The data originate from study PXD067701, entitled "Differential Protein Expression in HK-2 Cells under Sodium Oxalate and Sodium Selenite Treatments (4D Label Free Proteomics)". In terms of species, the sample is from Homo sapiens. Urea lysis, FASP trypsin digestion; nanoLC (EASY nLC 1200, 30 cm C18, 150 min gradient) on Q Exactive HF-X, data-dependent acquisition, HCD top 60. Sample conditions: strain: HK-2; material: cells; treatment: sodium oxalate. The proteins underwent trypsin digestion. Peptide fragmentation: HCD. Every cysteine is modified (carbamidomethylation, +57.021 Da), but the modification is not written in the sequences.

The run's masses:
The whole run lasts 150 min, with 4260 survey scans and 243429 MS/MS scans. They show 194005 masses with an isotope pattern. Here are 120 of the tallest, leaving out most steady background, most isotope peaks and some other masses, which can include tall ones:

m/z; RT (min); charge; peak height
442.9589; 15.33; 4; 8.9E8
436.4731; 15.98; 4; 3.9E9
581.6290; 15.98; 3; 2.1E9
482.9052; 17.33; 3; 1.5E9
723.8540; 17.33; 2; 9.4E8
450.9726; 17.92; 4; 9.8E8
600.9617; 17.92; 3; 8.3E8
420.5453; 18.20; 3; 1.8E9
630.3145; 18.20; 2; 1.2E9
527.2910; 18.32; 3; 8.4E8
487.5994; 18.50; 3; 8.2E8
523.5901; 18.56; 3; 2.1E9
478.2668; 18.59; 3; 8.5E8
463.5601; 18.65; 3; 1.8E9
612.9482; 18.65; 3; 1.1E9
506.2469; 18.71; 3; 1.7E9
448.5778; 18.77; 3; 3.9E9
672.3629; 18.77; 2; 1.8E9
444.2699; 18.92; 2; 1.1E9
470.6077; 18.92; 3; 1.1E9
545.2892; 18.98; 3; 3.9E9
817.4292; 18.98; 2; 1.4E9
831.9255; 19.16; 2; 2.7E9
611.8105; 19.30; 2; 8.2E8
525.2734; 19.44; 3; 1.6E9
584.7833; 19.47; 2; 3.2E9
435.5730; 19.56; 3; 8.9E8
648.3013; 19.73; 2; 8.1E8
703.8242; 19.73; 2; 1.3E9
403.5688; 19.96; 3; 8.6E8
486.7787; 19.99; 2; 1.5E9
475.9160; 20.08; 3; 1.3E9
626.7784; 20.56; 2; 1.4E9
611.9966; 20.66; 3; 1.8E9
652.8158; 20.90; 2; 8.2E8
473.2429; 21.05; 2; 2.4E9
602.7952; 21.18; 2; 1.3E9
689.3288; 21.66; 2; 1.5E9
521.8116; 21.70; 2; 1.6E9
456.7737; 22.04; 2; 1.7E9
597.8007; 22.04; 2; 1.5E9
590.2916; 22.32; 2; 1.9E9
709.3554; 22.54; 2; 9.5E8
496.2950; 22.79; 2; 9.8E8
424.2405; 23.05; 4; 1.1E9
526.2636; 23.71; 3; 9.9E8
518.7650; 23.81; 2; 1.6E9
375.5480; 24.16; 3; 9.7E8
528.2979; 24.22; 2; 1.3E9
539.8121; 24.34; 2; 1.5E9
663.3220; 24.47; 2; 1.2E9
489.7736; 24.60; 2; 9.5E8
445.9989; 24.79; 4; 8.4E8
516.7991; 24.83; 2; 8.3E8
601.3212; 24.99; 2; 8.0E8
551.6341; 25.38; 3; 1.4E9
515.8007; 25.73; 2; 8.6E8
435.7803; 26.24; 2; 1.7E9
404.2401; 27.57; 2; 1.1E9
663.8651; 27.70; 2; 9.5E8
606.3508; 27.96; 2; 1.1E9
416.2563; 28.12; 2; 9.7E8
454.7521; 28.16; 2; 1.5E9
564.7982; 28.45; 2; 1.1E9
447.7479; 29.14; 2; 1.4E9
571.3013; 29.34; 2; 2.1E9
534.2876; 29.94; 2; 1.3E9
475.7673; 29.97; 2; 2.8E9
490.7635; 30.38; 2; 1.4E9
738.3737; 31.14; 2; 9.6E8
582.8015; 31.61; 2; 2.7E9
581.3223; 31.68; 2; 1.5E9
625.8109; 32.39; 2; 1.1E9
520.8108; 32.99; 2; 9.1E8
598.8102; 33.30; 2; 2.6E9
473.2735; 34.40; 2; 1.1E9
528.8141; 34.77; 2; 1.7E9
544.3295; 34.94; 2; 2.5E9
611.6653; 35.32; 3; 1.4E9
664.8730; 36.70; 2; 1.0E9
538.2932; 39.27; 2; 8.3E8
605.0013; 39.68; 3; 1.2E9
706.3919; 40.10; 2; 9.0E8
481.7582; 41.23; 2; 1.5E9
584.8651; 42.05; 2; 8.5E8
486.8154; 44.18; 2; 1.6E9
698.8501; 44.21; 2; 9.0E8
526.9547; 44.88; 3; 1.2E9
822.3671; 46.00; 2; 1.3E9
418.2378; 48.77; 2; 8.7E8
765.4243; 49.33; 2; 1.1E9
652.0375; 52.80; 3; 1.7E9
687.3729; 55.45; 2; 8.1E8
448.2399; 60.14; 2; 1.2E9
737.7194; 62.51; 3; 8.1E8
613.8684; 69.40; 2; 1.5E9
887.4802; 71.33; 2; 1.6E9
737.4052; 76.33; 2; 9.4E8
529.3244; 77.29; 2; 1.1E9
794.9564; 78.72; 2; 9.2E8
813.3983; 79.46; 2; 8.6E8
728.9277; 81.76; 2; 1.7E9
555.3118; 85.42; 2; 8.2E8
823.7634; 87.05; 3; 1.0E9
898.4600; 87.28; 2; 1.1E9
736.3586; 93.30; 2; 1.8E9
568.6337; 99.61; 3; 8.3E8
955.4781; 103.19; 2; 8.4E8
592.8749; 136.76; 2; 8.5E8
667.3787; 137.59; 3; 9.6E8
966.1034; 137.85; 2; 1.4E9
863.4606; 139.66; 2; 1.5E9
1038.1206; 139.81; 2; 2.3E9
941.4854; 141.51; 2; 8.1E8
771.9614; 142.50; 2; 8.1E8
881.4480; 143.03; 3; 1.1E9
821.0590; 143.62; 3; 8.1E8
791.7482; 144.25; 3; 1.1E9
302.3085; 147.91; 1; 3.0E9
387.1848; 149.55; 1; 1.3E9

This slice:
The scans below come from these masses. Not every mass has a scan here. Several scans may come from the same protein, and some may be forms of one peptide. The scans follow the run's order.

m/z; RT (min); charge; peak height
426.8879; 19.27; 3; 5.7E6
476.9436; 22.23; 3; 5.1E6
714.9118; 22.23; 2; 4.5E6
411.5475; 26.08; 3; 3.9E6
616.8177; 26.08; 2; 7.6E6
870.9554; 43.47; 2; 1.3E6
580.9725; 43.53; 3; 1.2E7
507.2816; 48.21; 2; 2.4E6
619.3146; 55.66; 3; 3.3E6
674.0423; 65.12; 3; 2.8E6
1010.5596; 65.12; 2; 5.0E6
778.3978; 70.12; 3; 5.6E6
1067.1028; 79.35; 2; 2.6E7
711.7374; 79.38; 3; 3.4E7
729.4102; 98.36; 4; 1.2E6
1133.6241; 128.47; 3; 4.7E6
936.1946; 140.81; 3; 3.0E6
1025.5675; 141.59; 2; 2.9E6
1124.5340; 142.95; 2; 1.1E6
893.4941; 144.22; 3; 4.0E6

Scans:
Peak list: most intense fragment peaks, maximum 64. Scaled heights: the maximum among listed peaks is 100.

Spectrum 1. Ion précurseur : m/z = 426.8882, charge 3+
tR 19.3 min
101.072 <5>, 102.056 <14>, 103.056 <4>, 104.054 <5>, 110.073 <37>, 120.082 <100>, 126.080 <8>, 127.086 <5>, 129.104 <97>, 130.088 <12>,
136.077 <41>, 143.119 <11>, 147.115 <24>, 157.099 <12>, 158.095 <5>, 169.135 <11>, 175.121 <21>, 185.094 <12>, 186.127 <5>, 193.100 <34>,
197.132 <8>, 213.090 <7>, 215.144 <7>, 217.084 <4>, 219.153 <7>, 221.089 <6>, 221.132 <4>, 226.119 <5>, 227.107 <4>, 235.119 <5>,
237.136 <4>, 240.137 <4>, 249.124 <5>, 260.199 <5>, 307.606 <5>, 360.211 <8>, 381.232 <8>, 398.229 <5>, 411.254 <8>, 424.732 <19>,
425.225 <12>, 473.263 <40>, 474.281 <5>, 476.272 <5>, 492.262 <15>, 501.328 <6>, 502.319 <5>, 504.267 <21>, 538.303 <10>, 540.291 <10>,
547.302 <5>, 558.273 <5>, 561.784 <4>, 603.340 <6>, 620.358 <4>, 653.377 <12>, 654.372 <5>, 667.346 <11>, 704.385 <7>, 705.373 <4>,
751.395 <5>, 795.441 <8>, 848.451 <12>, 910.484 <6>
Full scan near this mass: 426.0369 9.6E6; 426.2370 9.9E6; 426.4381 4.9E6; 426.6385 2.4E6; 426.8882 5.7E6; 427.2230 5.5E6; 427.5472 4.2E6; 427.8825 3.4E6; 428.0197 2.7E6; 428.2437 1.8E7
Annotated peaks:
* 175.12 = y(1)+
* 425.23 = y(3)+
* 538.30 = y(4)+
* 667.35 = y(5)+
* 795.44 = y(6)+
* 398.23 = y(6)++
* 910.48 = y(7)+
* 504.27 = y(8)++
* 561.78 = y(9)++
* 157.10 = b(2)+
* 158.10 = y(1)-NH3+
* 129.10 = a(2)+
* 102.06 = Imm-E
* 136.08 = Imm-Y
Proposed peptide: GVDPDKELSYR
ID confidence: highly likely
Not ruled out: n/a

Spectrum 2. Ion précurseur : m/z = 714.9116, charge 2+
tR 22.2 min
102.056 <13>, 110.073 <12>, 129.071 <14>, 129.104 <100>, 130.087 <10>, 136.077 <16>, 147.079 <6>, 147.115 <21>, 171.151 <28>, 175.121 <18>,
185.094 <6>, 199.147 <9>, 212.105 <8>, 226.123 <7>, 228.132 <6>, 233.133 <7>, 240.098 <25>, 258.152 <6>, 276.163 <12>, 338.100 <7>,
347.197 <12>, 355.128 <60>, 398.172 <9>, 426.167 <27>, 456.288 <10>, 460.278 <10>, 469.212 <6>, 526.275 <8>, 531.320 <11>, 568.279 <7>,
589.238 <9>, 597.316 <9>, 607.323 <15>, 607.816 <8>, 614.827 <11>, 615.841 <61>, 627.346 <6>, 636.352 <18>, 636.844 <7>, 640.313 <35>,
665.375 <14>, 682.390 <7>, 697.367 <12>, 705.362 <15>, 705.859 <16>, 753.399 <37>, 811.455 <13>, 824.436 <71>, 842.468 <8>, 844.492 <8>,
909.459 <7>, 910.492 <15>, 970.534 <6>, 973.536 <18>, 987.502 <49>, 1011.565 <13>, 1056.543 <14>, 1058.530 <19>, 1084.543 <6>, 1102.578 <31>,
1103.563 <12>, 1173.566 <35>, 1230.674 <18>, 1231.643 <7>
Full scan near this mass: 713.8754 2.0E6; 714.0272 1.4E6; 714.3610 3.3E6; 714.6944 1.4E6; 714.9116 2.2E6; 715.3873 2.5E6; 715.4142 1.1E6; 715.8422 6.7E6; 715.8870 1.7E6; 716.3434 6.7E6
Annotated peaks:
* 147.12 = y(1)+
* 347.20 = y(3)+
* 460.28 = y(4)+
* 531.32 = y(5)+
* 844.49 = y(8)+
* 973.54 = y(9)+
* 1102.58 = y(10)+
* 1230.67 = y(11)+
* 615.84 = y(11)++
* 665.38 = y(12)++
* 199.15 = b(2)+
* 456.29 = b(4)+
* 129.10 = y(1)-H2O+
* 130.09 = y(1)-NH3+
* 258.15 = y(2)-H2O+
* 607.32 = y(11)-NH3++
* 171.15 = a(2)+
* 102.06 = Imm-E
Proposed peptide: VVKEEEAIALAEK
ID confidence: almost certain
Not ruled out: n/a

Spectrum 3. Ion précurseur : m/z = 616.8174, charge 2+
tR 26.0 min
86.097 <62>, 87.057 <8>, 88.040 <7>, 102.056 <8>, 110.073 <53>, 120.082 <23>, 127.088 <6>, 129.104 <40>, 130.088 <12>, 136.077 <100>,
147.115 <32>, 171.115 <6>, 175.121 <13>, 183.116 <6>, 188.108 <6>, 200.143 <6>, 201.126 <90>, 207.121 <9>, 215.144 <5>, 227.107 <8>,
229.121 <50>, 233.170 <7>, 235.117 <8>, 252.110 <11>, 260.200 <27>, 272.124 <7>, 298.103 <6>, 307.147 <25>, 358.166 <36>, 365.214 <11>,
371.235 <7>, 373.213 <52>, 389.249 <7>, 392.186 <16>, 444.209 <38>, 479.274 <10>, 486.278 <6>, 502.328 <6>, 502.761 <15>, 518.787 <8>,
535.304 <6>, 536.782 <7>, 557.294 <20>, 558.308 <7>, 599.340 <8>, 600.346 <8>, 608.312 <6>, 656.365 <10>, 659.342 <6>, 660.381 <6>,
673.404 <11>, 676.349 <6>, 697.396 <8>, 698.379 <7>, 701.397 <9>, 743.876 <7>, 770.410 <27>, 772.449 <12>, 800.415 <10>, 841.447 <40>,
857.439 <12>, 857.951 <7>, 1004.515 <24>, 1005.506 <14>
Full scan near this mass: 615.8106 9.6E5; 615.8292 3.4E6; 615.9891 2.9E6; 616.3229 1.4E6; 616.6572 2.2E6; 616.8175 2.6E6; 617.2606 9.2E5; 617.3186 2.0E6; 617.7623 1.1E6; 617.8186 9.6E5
Annotated peaks:
* 147.12 = y(1)+
* 307.15 = y(2)+
* 444.21 = y(3)+
* 557.29 = y(4)+
* 656.37 = y(5)+
* 770.41 = y(6)+
* 841.45 = y(7)+
* 1004.52 = y(8)+
* 502.76 = y(8)++
* 229.12 = b(2)+
* 392.19 = b(3)+
* 129.10 = y(1)-H2O+
* 130.09 = y(1)-NH3+
* 88.04 = a(1)+
* 201.13 = a(2)+
* 298.10 = int(HC)
* 86.10 = Imm-L/I
* 87.06 = Imm-N
* 110.07 = Imm-H
* 136.08 = Imm-Y
Proposed peptide: DLYANVIHCK
ID confidence: almost certain
Not ruled out: n/a

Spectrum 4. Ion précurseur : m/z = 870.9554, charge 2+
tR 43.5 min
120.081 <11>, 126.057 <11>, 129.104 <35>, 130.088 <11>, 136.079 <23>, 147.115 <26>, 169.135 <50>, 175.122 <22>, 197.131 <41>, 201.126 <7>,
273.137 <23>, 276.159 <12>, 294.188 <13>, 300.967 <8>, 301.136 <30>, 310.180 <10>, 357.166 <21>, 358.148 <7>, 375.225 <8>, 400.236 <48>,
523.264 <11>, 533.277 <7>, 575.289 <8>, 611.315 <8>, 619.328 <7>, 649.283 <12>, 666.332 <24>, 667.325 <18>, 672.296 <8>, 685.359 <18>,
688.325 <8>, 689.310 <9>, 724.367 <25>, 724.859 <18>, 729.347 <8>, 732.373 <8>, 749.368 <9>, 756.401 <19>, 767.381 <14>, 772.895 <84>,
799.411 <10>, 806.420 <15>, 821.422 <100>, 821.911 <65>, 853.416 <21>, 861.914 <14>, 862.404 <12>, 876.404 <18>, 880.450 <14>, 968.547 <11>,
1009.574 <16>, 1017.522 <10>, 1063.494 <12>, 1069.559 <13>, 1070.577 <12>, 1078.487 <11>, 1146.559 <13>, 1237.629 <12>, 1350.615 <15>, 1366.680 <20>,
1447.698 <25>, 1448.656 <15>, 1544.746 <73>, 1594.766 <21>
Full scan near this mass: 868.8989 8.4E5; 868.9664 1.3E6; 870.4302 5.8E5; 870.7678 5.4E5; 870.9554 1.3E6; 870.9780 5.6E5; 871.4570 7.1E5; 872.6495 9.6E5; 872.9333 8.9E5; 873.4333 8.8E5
Annotated peaks:
* 147.12 = y(1)+
* 310.18 = y(2)+
* 666.33 = y(5)+
* 767.38 = y(6)+
* 880.45 = y(7)+
* 1017.52 = y(8)+
* 1146.56 = y(9)+
* 1447.70 = y(12)+
* 1544.75 = y(13)+
* 772.90 = y(13)++
* 821.42 = y(14)++
* 197.13 = b(2)+
* 724.37 = b(7)+
* 1594.77 = b(14)+
* 129.10 = y(1)-H2O+
* 130.09 = y(1)-NH3+
* 749.37 = y(6)-H2O+
* 667.33 = y(11)-NH3++
* 169.14 = a(2)+
* 120.08 = Imm-F
* 136.08 = Imm-Y
Proposed peptide: VPPPGFEHITPMQYK
ID confidence: almost certain
Not ruled out: n/a

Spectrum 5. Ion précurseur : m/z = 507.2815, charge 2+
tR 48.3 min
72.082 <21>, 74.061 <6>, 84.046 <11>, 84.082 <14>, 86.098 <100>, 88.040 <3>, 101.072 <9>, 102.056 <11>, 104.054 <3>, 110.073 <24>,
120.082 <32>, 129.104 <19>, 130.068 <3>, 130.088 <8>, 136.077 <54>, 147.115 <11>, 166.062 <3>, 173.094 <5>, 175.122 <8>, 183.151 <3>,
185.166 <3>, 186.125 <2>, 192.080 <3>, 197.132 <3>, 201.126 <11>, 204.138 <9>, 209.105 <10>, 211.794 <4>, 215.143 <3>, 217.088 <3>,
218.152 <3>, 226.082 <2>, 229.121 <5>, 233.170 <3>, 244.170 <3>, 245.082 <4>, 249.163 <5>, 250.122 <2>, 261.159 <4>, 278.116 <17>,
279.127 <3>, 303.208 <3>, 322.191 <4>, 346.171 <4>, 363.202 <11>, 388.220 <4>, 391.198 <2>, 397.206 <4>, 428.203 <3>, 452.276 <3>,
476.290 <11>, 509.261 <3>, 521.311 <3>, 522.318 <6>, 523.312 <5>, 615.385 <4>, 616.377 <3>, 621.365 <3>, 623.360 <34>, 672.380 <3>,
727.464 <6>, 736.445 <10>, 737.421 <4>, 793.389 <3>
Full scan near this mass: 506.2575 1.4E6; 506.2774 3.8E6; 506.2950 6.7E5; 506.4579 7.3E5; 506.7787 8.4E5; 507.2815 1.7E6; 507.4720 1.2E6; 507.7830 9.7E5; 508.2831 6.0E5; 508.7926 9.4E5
Annotated peaks:
* 175.12 = y(1)+
* 363.20 = y(3)+
* 476.29 = y(4)+
* 623.36 = y(5)+
* 736.45 = y(6)+
* 278.12 = b(3)+
* 391.20 = b(4)+
* 346.17 = y(3)-NH3+
* 250.12 = a(3)+
* 201.13 = int(LS)
* 74.06 = Imm-T
* 86.10 = Imm-L/I
* 120.08 = Imm-F
* 136.08 = Imm-Y
Proposed peptide: GGYIFLSTR
ID confidence: almost certain
Not ruled out: n/a

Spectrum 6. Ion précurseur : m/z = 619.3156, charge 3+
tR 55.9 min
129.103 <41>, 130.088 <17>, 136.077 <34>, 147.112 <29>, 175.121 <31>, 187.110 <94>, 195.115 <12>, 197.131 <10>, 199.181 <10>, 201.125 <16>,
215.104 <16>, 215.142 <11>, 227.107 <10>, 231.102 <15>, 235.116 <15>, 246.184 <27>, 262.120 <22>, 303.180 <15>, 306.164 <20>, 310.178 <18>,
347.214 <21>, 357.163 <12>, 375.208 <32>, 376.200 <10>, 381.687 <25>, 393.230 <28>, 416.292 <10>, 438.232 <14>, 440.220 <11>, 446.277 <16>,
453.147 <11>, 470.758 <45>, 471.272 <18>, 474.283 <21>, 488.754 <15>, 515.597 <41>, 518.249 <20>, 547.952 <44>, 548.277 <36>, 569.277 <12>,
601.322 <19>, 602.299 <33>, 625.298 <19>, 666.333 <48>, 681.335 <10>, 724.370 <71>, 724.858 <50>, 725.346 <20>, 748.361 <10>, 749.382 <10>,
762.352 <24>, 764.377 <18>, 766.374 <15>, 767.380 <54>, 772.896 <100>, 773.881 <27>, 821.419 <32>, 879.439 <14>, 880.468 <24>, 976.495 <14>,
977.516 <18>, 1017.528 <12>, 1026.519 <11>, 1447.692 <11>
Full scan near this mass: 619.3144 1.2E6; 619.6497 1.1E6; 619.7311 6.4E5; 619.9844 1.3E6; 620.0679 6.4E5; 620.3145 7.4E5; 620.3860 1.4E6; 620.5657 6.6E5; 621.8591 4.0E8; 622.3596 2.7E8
Against scan 4, the neutral mass is about 115.03 Da heavier. The peaks in common include that scan's y(2)+, y(5)+, y(6)+, y(7)+, y(8)+, y(12)+, y(13)++ and y(14)++.
Annotated peaks:
* 147.11 = y(1)+
* 310.18 = y(2)+
* 438.23 = y(3)+
* 569.28 = y(4)+
* 666.33 = y(5)+
* 767.38 = y(6)+
* 880.47 = y(7)+
* 1017.53 = y(8)+
* 1447.69 = y(12)+
* 724.37 = y(12)++
* 772.90 = y(13)++
* 515.60 = y(13)+++
* 821.42 = y(14)++
* 215.10 = b(2)+
* 773.88 = b(14)++
* 129.10 = y(1)-H2O+
* 130.09 = y(1)-NH3+
* 749.38 = y(6)-H2O+
* 764.38 = y(13)-NH3++
* 187.11 = a(2)+
* 357.16 = int(PMQ)
* 625.30 = int(PPPGFE)
* 681.34 = int(PGFEHI)
* 136.08 = Imm-Y
Proposed peptide: DVPPPGFEHITPMQYK
ID confidence: almost certain
Not ruled out: n/a

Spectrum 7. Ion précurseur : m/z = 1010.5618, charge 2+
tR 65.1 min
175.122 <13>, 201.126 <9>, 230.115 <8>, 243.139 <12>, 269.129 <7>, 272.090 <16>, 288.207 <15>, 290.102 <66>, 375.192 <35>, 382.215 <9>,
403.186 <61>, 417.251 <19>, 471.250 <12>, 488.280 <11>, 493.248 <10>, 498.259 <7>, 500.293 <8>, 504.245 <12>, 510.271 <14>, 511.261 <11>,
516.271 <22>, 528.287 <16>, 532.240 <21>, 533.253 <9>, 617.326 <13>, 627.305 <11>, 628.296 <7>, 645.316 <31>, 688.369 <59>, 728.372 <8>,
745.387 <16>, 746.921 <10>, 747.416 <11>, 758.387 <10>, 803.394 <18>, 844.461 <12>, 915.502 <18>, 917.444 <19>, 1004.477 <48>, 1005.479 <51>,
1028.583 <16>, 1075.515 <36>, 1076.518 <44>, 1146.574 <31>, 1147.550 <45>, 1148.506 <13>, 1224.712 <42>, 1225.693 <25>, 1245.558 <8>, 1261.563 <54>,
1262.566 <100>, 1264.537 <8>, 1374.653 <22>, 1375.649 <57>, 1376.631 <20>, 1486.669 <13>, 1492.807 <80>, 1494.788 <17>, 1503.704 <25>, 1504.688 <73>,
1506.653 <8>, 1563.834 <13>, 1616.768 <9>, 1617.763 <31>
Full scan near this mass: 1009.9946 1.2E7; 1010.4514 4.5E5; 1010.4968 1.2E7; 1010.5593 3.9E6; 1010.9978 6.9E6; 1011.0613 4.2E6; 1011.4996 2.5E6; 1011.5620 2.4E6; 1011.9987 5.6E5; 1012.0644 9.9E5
Annotated peaks:
* 504.25 = y(4)+
* 617.33 = y(5)+
* 745.39 = y(6)+
* 844.46 = y(7)+
* 915.50 = y(8)+
* 1028.58 = y(9)+
* 1224.71 = y(11)+
* 1492.81 = y(14)+
* 746.92 = y(14)++
* 1563.83 = y(15)+
* 528.29 = b(6)+
* 728.37 = y(6)-NH3+
* 510.27 = b(6)-H2O+
* 511.26 = b(6)-NH3+
* 747.42 = y(14)++ isotope
Proposed peptide: GGLTQAPGNPVLAVQINQDK
ID confidence: highly likely
Not ruled out: n/a

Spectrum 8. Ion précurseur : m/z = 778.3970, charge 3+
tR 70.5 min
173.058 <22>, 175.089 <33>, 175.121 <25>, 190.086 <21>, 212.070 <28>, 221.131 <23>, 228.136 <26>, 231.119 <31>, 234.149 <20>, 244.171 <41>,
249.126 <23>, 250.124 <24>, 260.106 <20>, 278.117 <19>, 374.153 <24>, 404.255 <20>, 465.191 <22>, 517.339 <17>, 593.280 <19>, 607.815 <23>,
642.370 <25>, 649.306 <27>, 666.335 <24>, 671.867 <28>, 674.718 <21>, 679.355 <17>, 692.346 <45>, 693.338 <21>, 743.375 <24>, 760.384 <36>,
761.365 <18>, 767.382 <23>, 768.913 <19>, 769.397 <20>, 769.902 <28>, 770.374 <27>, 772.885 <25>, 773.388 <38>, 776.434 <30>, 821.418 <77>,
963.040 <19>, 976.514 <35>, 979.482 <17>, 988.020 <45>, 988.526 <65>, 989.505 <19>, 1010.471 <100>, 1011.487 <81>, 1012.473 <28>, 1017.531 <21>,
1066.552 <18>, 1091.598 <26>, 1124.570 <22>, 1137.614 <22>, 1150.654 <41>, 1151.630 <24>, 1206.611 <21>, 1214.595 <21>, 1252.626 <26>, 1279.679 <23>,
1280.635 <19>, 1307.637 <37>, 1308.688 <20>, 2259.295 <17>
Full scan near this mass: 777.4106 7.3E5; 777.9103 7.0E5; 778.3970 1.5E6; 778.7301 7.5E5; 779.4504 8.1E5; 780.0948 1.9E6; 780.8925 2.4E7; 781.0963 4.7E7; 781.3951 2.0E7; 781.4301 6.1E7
Compared with scan 6, this peptide measures about 477.24 Da heavier. The peaks in common include that scan's y(5)+, y(6)+, y(8)+, y(13)++ and y(14)++. Shifted by that mass: that scan's b(2)+ to 692.35 (b(5)+ here).
Annotated peaks:
* 666.34 = y(5)+
* 767.38 = y(6)+
* 1017.53 = y(8)+
* 772.89 = y(13)++
* 821.42 = y(14)++
* 593.28 = b(4)+
* 692.35 = b(5)+
* 649.31 = y(5)-NH3+
* 231.12 = b(3)-NH3++
* 773.39 = y(13)++ isotope
Proposed peptide: KYWDVPPPGFEHITPMQYK
ID confidence: highly likely
Not ruled out: n/a

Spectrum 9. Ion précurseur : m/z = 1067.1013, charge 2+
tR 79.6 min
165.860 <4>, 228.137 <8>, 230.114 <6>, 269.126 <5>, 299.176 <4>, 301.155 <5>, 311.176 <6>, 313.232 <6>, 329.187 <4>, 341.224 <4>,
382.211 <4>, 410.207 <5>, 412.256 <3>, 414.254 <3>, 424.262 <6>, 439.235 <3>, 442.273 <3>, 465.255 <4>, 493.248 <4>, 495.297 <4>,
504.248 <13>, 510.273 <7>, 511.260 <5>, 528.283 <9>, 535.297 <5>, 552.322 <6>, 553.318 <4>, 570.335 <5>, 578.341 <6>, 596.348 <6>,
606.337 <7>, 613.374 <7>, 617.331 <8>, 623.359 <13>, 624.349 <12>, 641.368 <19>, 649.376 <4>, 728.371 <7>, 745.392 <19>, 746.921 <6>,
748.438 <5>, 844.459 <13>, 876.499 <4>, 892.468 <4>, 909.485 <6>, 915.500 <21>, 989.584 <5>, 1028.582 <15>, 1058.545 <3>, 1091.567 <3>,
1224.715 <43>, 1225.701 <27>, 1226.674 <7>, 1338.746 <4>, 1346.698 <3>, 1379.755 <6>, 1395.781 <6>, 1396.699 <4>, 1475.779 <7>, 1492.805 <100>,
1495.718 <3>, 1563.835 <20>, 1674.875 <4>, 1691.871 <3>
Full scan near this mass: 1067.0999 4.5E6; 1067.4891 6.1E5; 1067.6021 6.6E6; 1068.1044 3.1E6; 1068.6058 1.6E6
Relative to scan 7, the neutral mass is about 113.08 Da heavier. Recurring here: scan 7's y(6)+, y(7)+, y(8)+, y(9)+, y(11)+, y(14)+, y(14)++ and y(15)+. Shifted by that mass: that scan's b(6)+ to 641.37 (b(7)+ here).
Annotated peaks:
* 504.25 = y(4)+
* 617.33 = y(5)+
* 745.39 = y(6)+
* 844.46 = y(7)+
* 915.50 = y(8)+
* 1028.58 = y(9)+
* 1224.72 = y(11)+
* 1338.75 = y(12)+
* 1395.78 = y(13)+
* 1492.81 = y(14)+
* 746.92 = y(14)++
* 1563.84 = y(15)+
* 228.14 = b(3)+
* 341.22 = b(4)+
* 442.27 = b(5)+
* 570.34 = b(6)+
* 641.37 = b(7)+
* 909.49 = b(10)+
* 728.37 = y(6)-NH3+
* 1475.78 = y(14)-NH3+
* 1674.88 = y(16)-NH3+
* 424.26 = b(5)-H2O+
* 552.32 = b(6)-H2O+
* 623.36 = b(7)-H2O+
* 624.35 = b(7)-NH3+
* 892.47 = b(10)-NH3+
* 613.37 = a(7)+
* 230.11 = int(TQ)
* 269.13 = int(PGN)
* 299.18 = int(AVQ)
* 301.16 = int(TQA)
* 311.18 = int(NPV)
* 329.19 = int(GGLT)
Proposed peptide: LGGLTQAPGNPVLAVQINQDK
ID confidence: almost certain
Not ruled out: n/a

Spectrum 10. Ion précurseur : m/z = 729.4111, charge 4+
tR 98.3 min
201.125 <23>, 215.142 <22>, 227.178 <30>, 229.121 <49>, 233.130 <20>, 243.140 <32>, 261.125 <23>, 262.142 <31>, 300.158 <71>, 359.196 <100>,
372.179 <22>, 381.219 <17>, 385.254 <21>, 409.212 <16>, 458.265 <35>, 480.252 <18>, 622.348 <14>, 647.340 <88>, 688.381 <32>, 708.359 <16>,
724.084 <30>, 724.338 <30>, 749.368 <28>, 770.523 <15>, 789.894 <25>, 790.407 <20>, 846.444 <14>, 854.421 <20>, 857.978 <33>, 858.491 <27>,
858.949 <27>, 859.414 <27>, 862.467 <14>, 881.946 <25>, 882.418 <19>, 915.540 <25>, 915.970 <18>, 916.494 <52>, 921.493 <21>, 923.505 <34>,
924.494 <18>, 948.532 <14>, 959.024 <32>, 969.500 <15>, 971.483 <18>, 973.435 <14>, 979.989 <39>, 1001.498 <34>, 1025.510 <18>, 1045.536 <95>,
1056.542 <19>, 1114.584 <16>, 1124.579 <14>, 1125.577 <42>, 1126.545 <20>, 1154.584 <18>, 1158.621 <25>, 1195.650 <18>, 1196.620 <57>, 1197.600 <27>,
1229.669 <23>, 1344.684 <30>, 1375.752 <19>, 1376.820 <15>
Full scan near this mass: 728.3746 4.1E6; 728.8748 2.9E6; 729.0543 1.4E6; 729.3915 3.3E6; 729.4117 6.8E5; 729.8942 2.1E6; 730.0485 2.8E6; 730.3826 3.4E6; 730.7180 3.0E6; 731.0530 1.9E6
Annotated peaks: -
Proposed peptide: no reliable match

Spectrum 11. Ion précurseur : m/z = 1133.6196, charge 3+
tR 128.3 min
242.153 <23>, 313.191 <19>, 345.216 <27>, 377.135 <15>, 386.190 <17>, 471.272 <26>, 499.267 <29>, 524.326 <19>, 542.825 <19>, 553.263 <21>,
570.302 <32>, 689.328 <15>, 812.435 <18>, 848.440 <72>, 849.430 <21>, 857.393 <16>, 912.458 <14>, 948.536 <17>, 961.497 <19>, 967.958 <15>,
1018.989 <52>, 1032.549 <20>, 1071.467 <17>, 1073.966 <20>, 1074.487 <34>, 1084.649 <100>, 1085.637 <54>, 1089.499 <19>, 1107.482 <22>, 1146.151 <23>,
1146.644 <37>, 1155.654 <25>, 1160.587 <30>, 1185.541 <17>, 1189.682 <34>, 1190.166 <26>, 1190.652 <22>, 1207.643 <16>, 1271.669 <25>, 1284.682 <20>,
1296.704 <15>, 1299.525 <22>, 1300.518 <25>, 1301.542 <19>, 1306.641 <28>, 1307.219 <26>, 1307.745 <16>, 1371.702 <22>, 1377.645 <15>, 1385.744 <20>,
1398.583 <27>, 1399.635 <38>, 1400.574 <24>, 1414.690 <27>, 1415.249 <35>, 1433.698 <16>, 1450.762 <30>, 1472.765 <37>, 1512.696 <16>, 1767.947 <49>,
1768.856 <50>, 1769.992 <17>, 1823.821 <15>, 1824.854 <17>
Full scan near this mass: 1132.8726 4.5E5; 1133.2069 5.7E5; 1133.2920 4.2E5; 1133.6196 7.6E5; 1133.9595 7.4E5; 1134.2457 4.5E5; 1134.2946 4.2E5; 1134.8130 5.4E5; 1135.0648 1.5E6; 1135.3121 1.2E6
Annotated peaks:
* 345.22 = y(3)+
* 1084.65 = y(10)+
* 542.83 = y(10)++
* 1385.74 = y(13)+
* 948.54 = y(18)++
* 1146.64 = y(22)++
* 1190.17 = y(23)++
* 1271.67 = y(24)++
* 1307.22 = y(25)++
* 1415.25 = y(27)++
* 1450.76 = y(28)++
* 242.15 = b(3)+
* 313.19 = b(4)+
* 499.27 = b(5)+
* 570.30 = b(6)+
* 1089.50 = b(11)-H2O+
* 471.27 = a(5)+
Proposed peptide: LAGAWASEAYSPQ(+0.98)GLKPVVSTEAPPIIFATPTK
ID confidence: more likely than not
Not ruled out: n/a

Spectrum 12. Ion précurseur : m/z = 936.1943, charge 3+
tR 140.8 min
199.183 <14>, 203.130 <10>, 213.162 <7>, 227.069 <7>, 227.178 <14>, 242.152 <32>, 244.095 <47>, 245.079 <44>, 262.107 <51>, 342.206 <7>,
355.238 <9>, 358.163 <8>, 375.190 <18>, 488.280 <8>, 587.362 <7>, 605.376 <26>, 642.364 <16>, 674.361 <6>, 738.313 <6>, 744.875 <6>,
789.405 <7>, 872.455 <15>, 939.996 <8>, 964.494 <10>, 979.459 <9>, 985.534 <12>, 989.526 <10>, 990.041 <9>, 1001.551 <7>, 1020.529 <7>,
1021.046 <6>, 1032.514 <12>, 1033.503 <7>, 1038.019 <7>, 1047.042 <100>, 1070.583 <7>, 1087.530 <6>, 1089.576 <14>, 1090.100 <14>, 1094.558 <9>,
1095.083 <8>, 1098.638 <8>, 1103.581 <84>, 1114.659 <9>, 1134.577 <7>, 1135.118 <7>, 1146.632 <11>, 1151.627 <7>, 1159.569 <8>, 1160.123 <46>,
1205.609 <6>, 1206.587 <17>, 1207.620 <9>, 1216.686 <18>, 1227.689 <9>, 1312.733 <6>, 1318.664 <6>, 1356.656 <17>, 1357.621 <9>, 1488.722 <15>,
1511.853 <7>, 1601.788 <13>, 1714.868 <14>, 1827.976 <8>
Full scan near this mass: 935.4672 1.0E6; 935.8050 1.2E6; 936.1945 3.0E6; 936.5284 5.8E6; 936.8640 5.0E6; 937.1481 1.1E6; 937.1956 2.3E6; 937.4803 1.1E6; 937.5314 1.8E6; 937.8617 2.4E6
Annotated peaks:
* 262.11 = y(2)+
* 375.19 = y(3)+
* 488.28 = y(4)+
* 605.38 = b(5)+
* 1001.55 = b(9)+
* 1114.66 = b(10)+
* 1511.85 = b(14)+
* 940.00 = b(17)++
* 989.53 = b(18)++
* 1047.04 = b(19)++
* 1103.58 = b(20)++
* 1160.12 = b(21)++
* 1216.69 = b(22)++
* 244.10 = y(2)-H2O+
* 245.08 = y(2)-NH3+
* 358.16 = y(3)-NH3+
* 587.36 = b(5)-H2O+
* 1038.02 = b(19)-H2O++
* 1094.56 = b(20)-H2O++
* 1095.08 = b(20)-NH3++
* 1151.63 = b(21)-NH3++
Proposed peptide: KIVTYPGELLLQGVHDDVDIILLQD
ID confidence: highly likely
Not ruled out: n/a

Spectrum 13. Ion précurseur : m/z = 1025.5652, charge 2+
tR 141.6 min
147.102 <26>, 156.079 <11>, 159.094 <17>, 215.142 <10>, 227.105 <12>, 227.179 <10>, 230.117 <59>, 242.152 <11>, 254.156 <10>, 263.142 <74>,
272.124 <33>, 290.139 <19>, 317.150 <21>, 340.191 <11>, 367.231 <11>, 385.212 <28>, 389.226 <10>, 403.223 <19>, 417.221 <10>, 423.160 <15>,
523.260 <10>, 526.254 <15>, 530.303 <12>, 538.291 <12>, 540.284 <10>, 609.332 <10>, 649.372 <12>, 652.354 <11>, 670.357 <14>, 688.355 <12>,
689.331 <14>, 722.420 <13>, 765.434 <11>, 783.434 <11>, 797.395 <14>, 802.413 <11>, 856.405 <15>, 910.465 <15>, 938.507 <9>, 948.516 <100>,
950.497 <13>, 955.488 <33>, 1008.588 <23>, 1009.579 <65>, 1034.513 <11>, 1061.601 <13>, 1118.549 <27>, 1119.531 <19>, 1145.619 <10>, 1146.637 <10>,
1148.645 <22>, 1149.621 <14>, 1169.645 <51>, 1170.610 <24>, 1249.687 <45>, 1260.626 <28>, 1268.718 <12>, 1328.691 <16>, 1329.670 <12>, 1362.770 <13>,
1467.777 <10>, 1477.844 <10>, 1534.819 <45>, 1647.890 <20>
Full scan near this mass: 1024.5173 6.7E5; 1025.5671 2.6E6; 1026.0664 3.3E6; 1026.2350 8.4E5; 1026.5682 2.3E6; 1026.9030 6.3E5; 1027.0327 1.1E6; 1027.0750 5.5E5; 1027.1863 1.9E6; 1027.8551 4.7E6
Annotated peaks:
* 538.29 = y(4)+
* 609.33 = y(5)+
* 722.42 = y(6)+
* 948.52 = y(8)+
* 1061.60 = y(9)+
* 1148.65 = y(10)+
* 1249.69 = y(11)+
* 1362.77 = y(12)+
* 1534.82 = y(14)+
* 1647.89 = y(15)+
* 290.14 = b(3)+
* 403.22 = b(4)+
* 688.36 = b(7)+
* 272.12 = b(3)-H2O+
* 385.21 = b(4)-H2O+
* 670.36 = b(7)-H2O+
* 783.43 = b(8)-H2O+
* 340.19 = int(IPE)
* 526.25 = int(PELAD)
Proposed peptide: TSTILGDITSIPELADYIK
ID confidence: almost certain
Not ruled out: n/a

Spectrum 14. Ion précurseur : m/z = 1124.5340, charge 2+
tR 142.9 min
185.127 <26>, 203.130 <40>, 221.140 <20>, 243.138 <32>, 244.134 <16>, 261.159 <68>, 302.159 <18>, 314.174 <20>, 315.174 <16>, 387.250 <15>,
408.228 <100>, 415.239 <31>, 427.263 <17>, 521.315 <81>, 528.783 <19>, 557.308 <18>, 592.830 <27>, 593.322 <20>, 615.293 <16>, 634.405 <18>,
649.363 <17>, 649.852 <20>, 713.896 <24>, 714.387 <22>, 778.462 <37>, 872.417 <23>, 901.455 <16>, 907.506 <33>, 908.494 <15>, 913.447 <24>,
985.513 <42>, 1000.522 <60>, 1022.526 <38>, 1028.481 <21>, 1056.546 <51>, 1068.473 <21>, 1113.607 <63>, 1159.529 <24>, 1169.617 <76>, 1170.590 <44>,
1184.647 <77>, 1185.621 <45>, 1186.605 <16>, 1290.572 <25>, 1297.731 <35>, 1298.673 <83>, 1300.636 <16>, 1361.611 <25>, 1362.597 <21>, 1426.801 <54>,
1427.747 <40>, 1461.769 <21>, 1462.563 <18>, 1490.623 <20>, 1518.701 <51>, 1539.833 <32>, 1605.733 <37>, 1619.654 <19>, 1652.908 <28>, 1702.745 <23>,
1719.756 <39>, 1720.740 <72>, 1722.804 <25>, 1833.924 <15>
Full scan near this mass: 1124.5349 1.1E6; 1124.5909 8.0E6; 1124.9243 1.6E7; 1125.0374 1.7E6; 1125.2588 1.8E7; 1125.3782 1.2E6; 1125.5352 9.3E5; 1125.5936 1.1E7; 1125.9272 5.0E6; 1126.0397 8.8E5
Annotated peaks:
* 913.45 = y(7)+
* 1028.48 = y(8)+
* 1159.53 = y(9)+
* 1290.57 = y(10)+
* 1361.61 = y(11)+
* 1490.62 = y(12)+
* 1619.65 = y(13)+
* 1720.74 = y(14)+
* 415.24 = b(4)+
* 1702.75 = y(14)-H2O+
Proposed peptide: IPFGITEEAMMDFFNAQMR
ID confidence: highly likely
Not ruled out: n/a

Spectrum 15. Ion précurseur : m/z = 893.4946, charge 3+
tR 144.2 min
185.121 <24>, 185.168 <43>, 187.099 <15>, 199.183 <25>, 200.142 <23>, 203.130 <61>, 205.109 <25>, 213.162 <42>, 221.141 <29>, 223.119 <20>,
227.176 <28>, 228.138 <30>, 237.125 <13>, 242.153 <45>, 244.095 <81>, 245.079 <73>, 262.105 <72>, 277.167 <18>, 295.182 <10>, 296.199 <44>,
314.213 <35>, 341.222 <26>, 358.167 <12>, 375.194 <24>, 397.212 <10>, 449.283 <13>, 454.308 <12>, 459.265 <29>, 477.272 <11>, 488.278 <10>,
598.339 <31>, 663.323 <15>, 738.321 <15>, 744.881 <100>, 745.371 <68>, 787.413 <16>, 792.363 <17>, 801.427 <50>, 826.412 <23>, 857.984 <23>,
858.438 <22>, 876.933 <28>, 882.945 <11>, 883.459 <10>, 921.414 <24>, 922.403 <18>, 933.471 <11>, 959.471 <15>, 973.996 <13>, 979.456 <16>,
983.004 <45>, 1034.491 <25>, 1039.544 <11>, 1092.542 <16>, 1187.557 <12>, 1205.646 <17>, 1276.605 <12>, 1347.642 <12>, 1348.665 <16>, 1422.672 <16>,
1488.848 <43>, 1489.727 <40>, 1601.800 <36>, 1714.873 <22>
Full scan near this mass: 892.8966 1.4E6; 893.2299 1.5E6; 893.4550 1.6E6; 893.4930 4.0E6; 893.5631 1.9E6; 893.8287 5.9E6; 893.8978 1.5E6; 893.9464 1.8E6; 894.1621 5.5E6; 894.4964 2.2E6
Against scan 12, this peptide measures about 128.10 Da lighter. Recurring here: scan 12's y(2)+, y(3)+ and y(4)+. Moved by the same mass, divided by the ion's charge: scan 12's b(5)+ to 477.27 (b(4)+ here), b(19)++ to 983.00 (b(18)++ here), b(20)++ to 1039.54 (b(19)++ here).
Annotated peaks:
* 262.11 = y(2)+
* 375.19 = y(3)+
* 488.28 = y(4)+
* 213.16 = b(2)+
* 314.21 = b(3)+
* 477.27 = b(4)+
* 983.00 = b(18)++
* 1039.54 = b(19)++
* 244.10 = y(2)-H2O+
* 245.08 = y(2)-NH3+
* 358.17 = y(3)-NH3+
* 296.20 = b(3)-H2O+
* 459.27 = b(4)-H2O+
* 974.00 = b(18)-H2O++
* 185.17 = a(2)+
* 449.28 = a(4)+
* 397.21 = int(PGEL)
Proposed peptide: IVTYPGELLLQGVHDDVDIILLQD
ID confidence: highly likely
Not ruled out: n/a

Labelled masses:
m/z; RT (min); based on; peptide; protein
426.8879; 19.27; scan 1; GVDPDKELSYR; CCNT1
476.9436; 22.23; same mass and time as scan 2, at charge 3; VVKEEEAIALAEK; RAB27A
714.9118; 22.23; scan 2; VVKEEEAIALAEK; RAB27A
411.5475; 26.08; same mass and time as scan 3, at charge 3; DLYANVIHCK; IDH3G
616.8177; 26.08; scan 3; DLYANVIHCK; IDH3G
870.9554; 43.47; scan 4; VPPPGFEHITPMQYK; U2AF2
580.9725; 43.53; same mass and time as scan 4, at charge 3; VPPPGFEHITPMQYK; U2AF2
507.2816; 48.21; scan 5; GGYIFLSTR; FERMT2 (or a close relative)
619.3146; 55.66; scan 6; DVPPPGFEHITPMQYK; U2AF2
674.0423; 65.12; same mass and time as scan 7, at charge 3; GGLTQAPGNPVLAVQINQDK; U2AF2
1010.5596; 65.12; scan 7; GGLTQAPGNPVLAVQINQDK; U2AF2
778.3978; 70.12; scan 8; KYWDVPPPGFEHITPMQYK; U2AF2
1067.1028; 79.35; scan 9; LGGLTQAPGNPVLAVQINQDK; U2AF2
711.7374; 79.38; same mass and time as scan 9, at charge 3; LGGLTQAPGNPVLAVQINQDK; U2AF2
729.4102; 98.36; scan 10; unknown; -
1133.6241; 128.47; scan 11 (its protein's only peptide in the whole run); LAGAWASEAYSPQ(+0.98)GLKPVVSTEAPPIIFATPTK (uncertain); COX7A2L, if the peptide is right (rests on one peptide)
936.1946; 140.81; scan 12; KIVTYPGELLLQGVHDDVDIILLQD; ABRACL
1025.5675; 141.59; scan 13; TSTILGDITSIPELADYIK; FERMT2
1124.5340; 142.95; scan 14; IPFGITEEAMMDFFNAQMR; U2AF2
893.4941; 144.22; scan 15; IVTYPGELLLQGVHDDVDIILLQD; ABRACL

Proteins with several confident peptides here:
- Scans 4, 6, 7, 8, 9 and 14: 6 peptides of Splicing factor U2AF 65 kDa subunit (U2AF2, P26368). These scans cover residues 90-108 and 156-195 of its 475 residues.
- Scans 5 and 13: 2 peptides of Fermitin family homolog 2 (FERMT2, Q96AC1). These scans cover residues 362-380 and 651-659 of its 680 residues. 1 of the peptides could also come from a close relative.
- Scans 12 and 15: 2 peptides of Costars family protein ABRACL (ABRACL, Q9P1F3). These scans cover residues 57-81 of its 81 residues.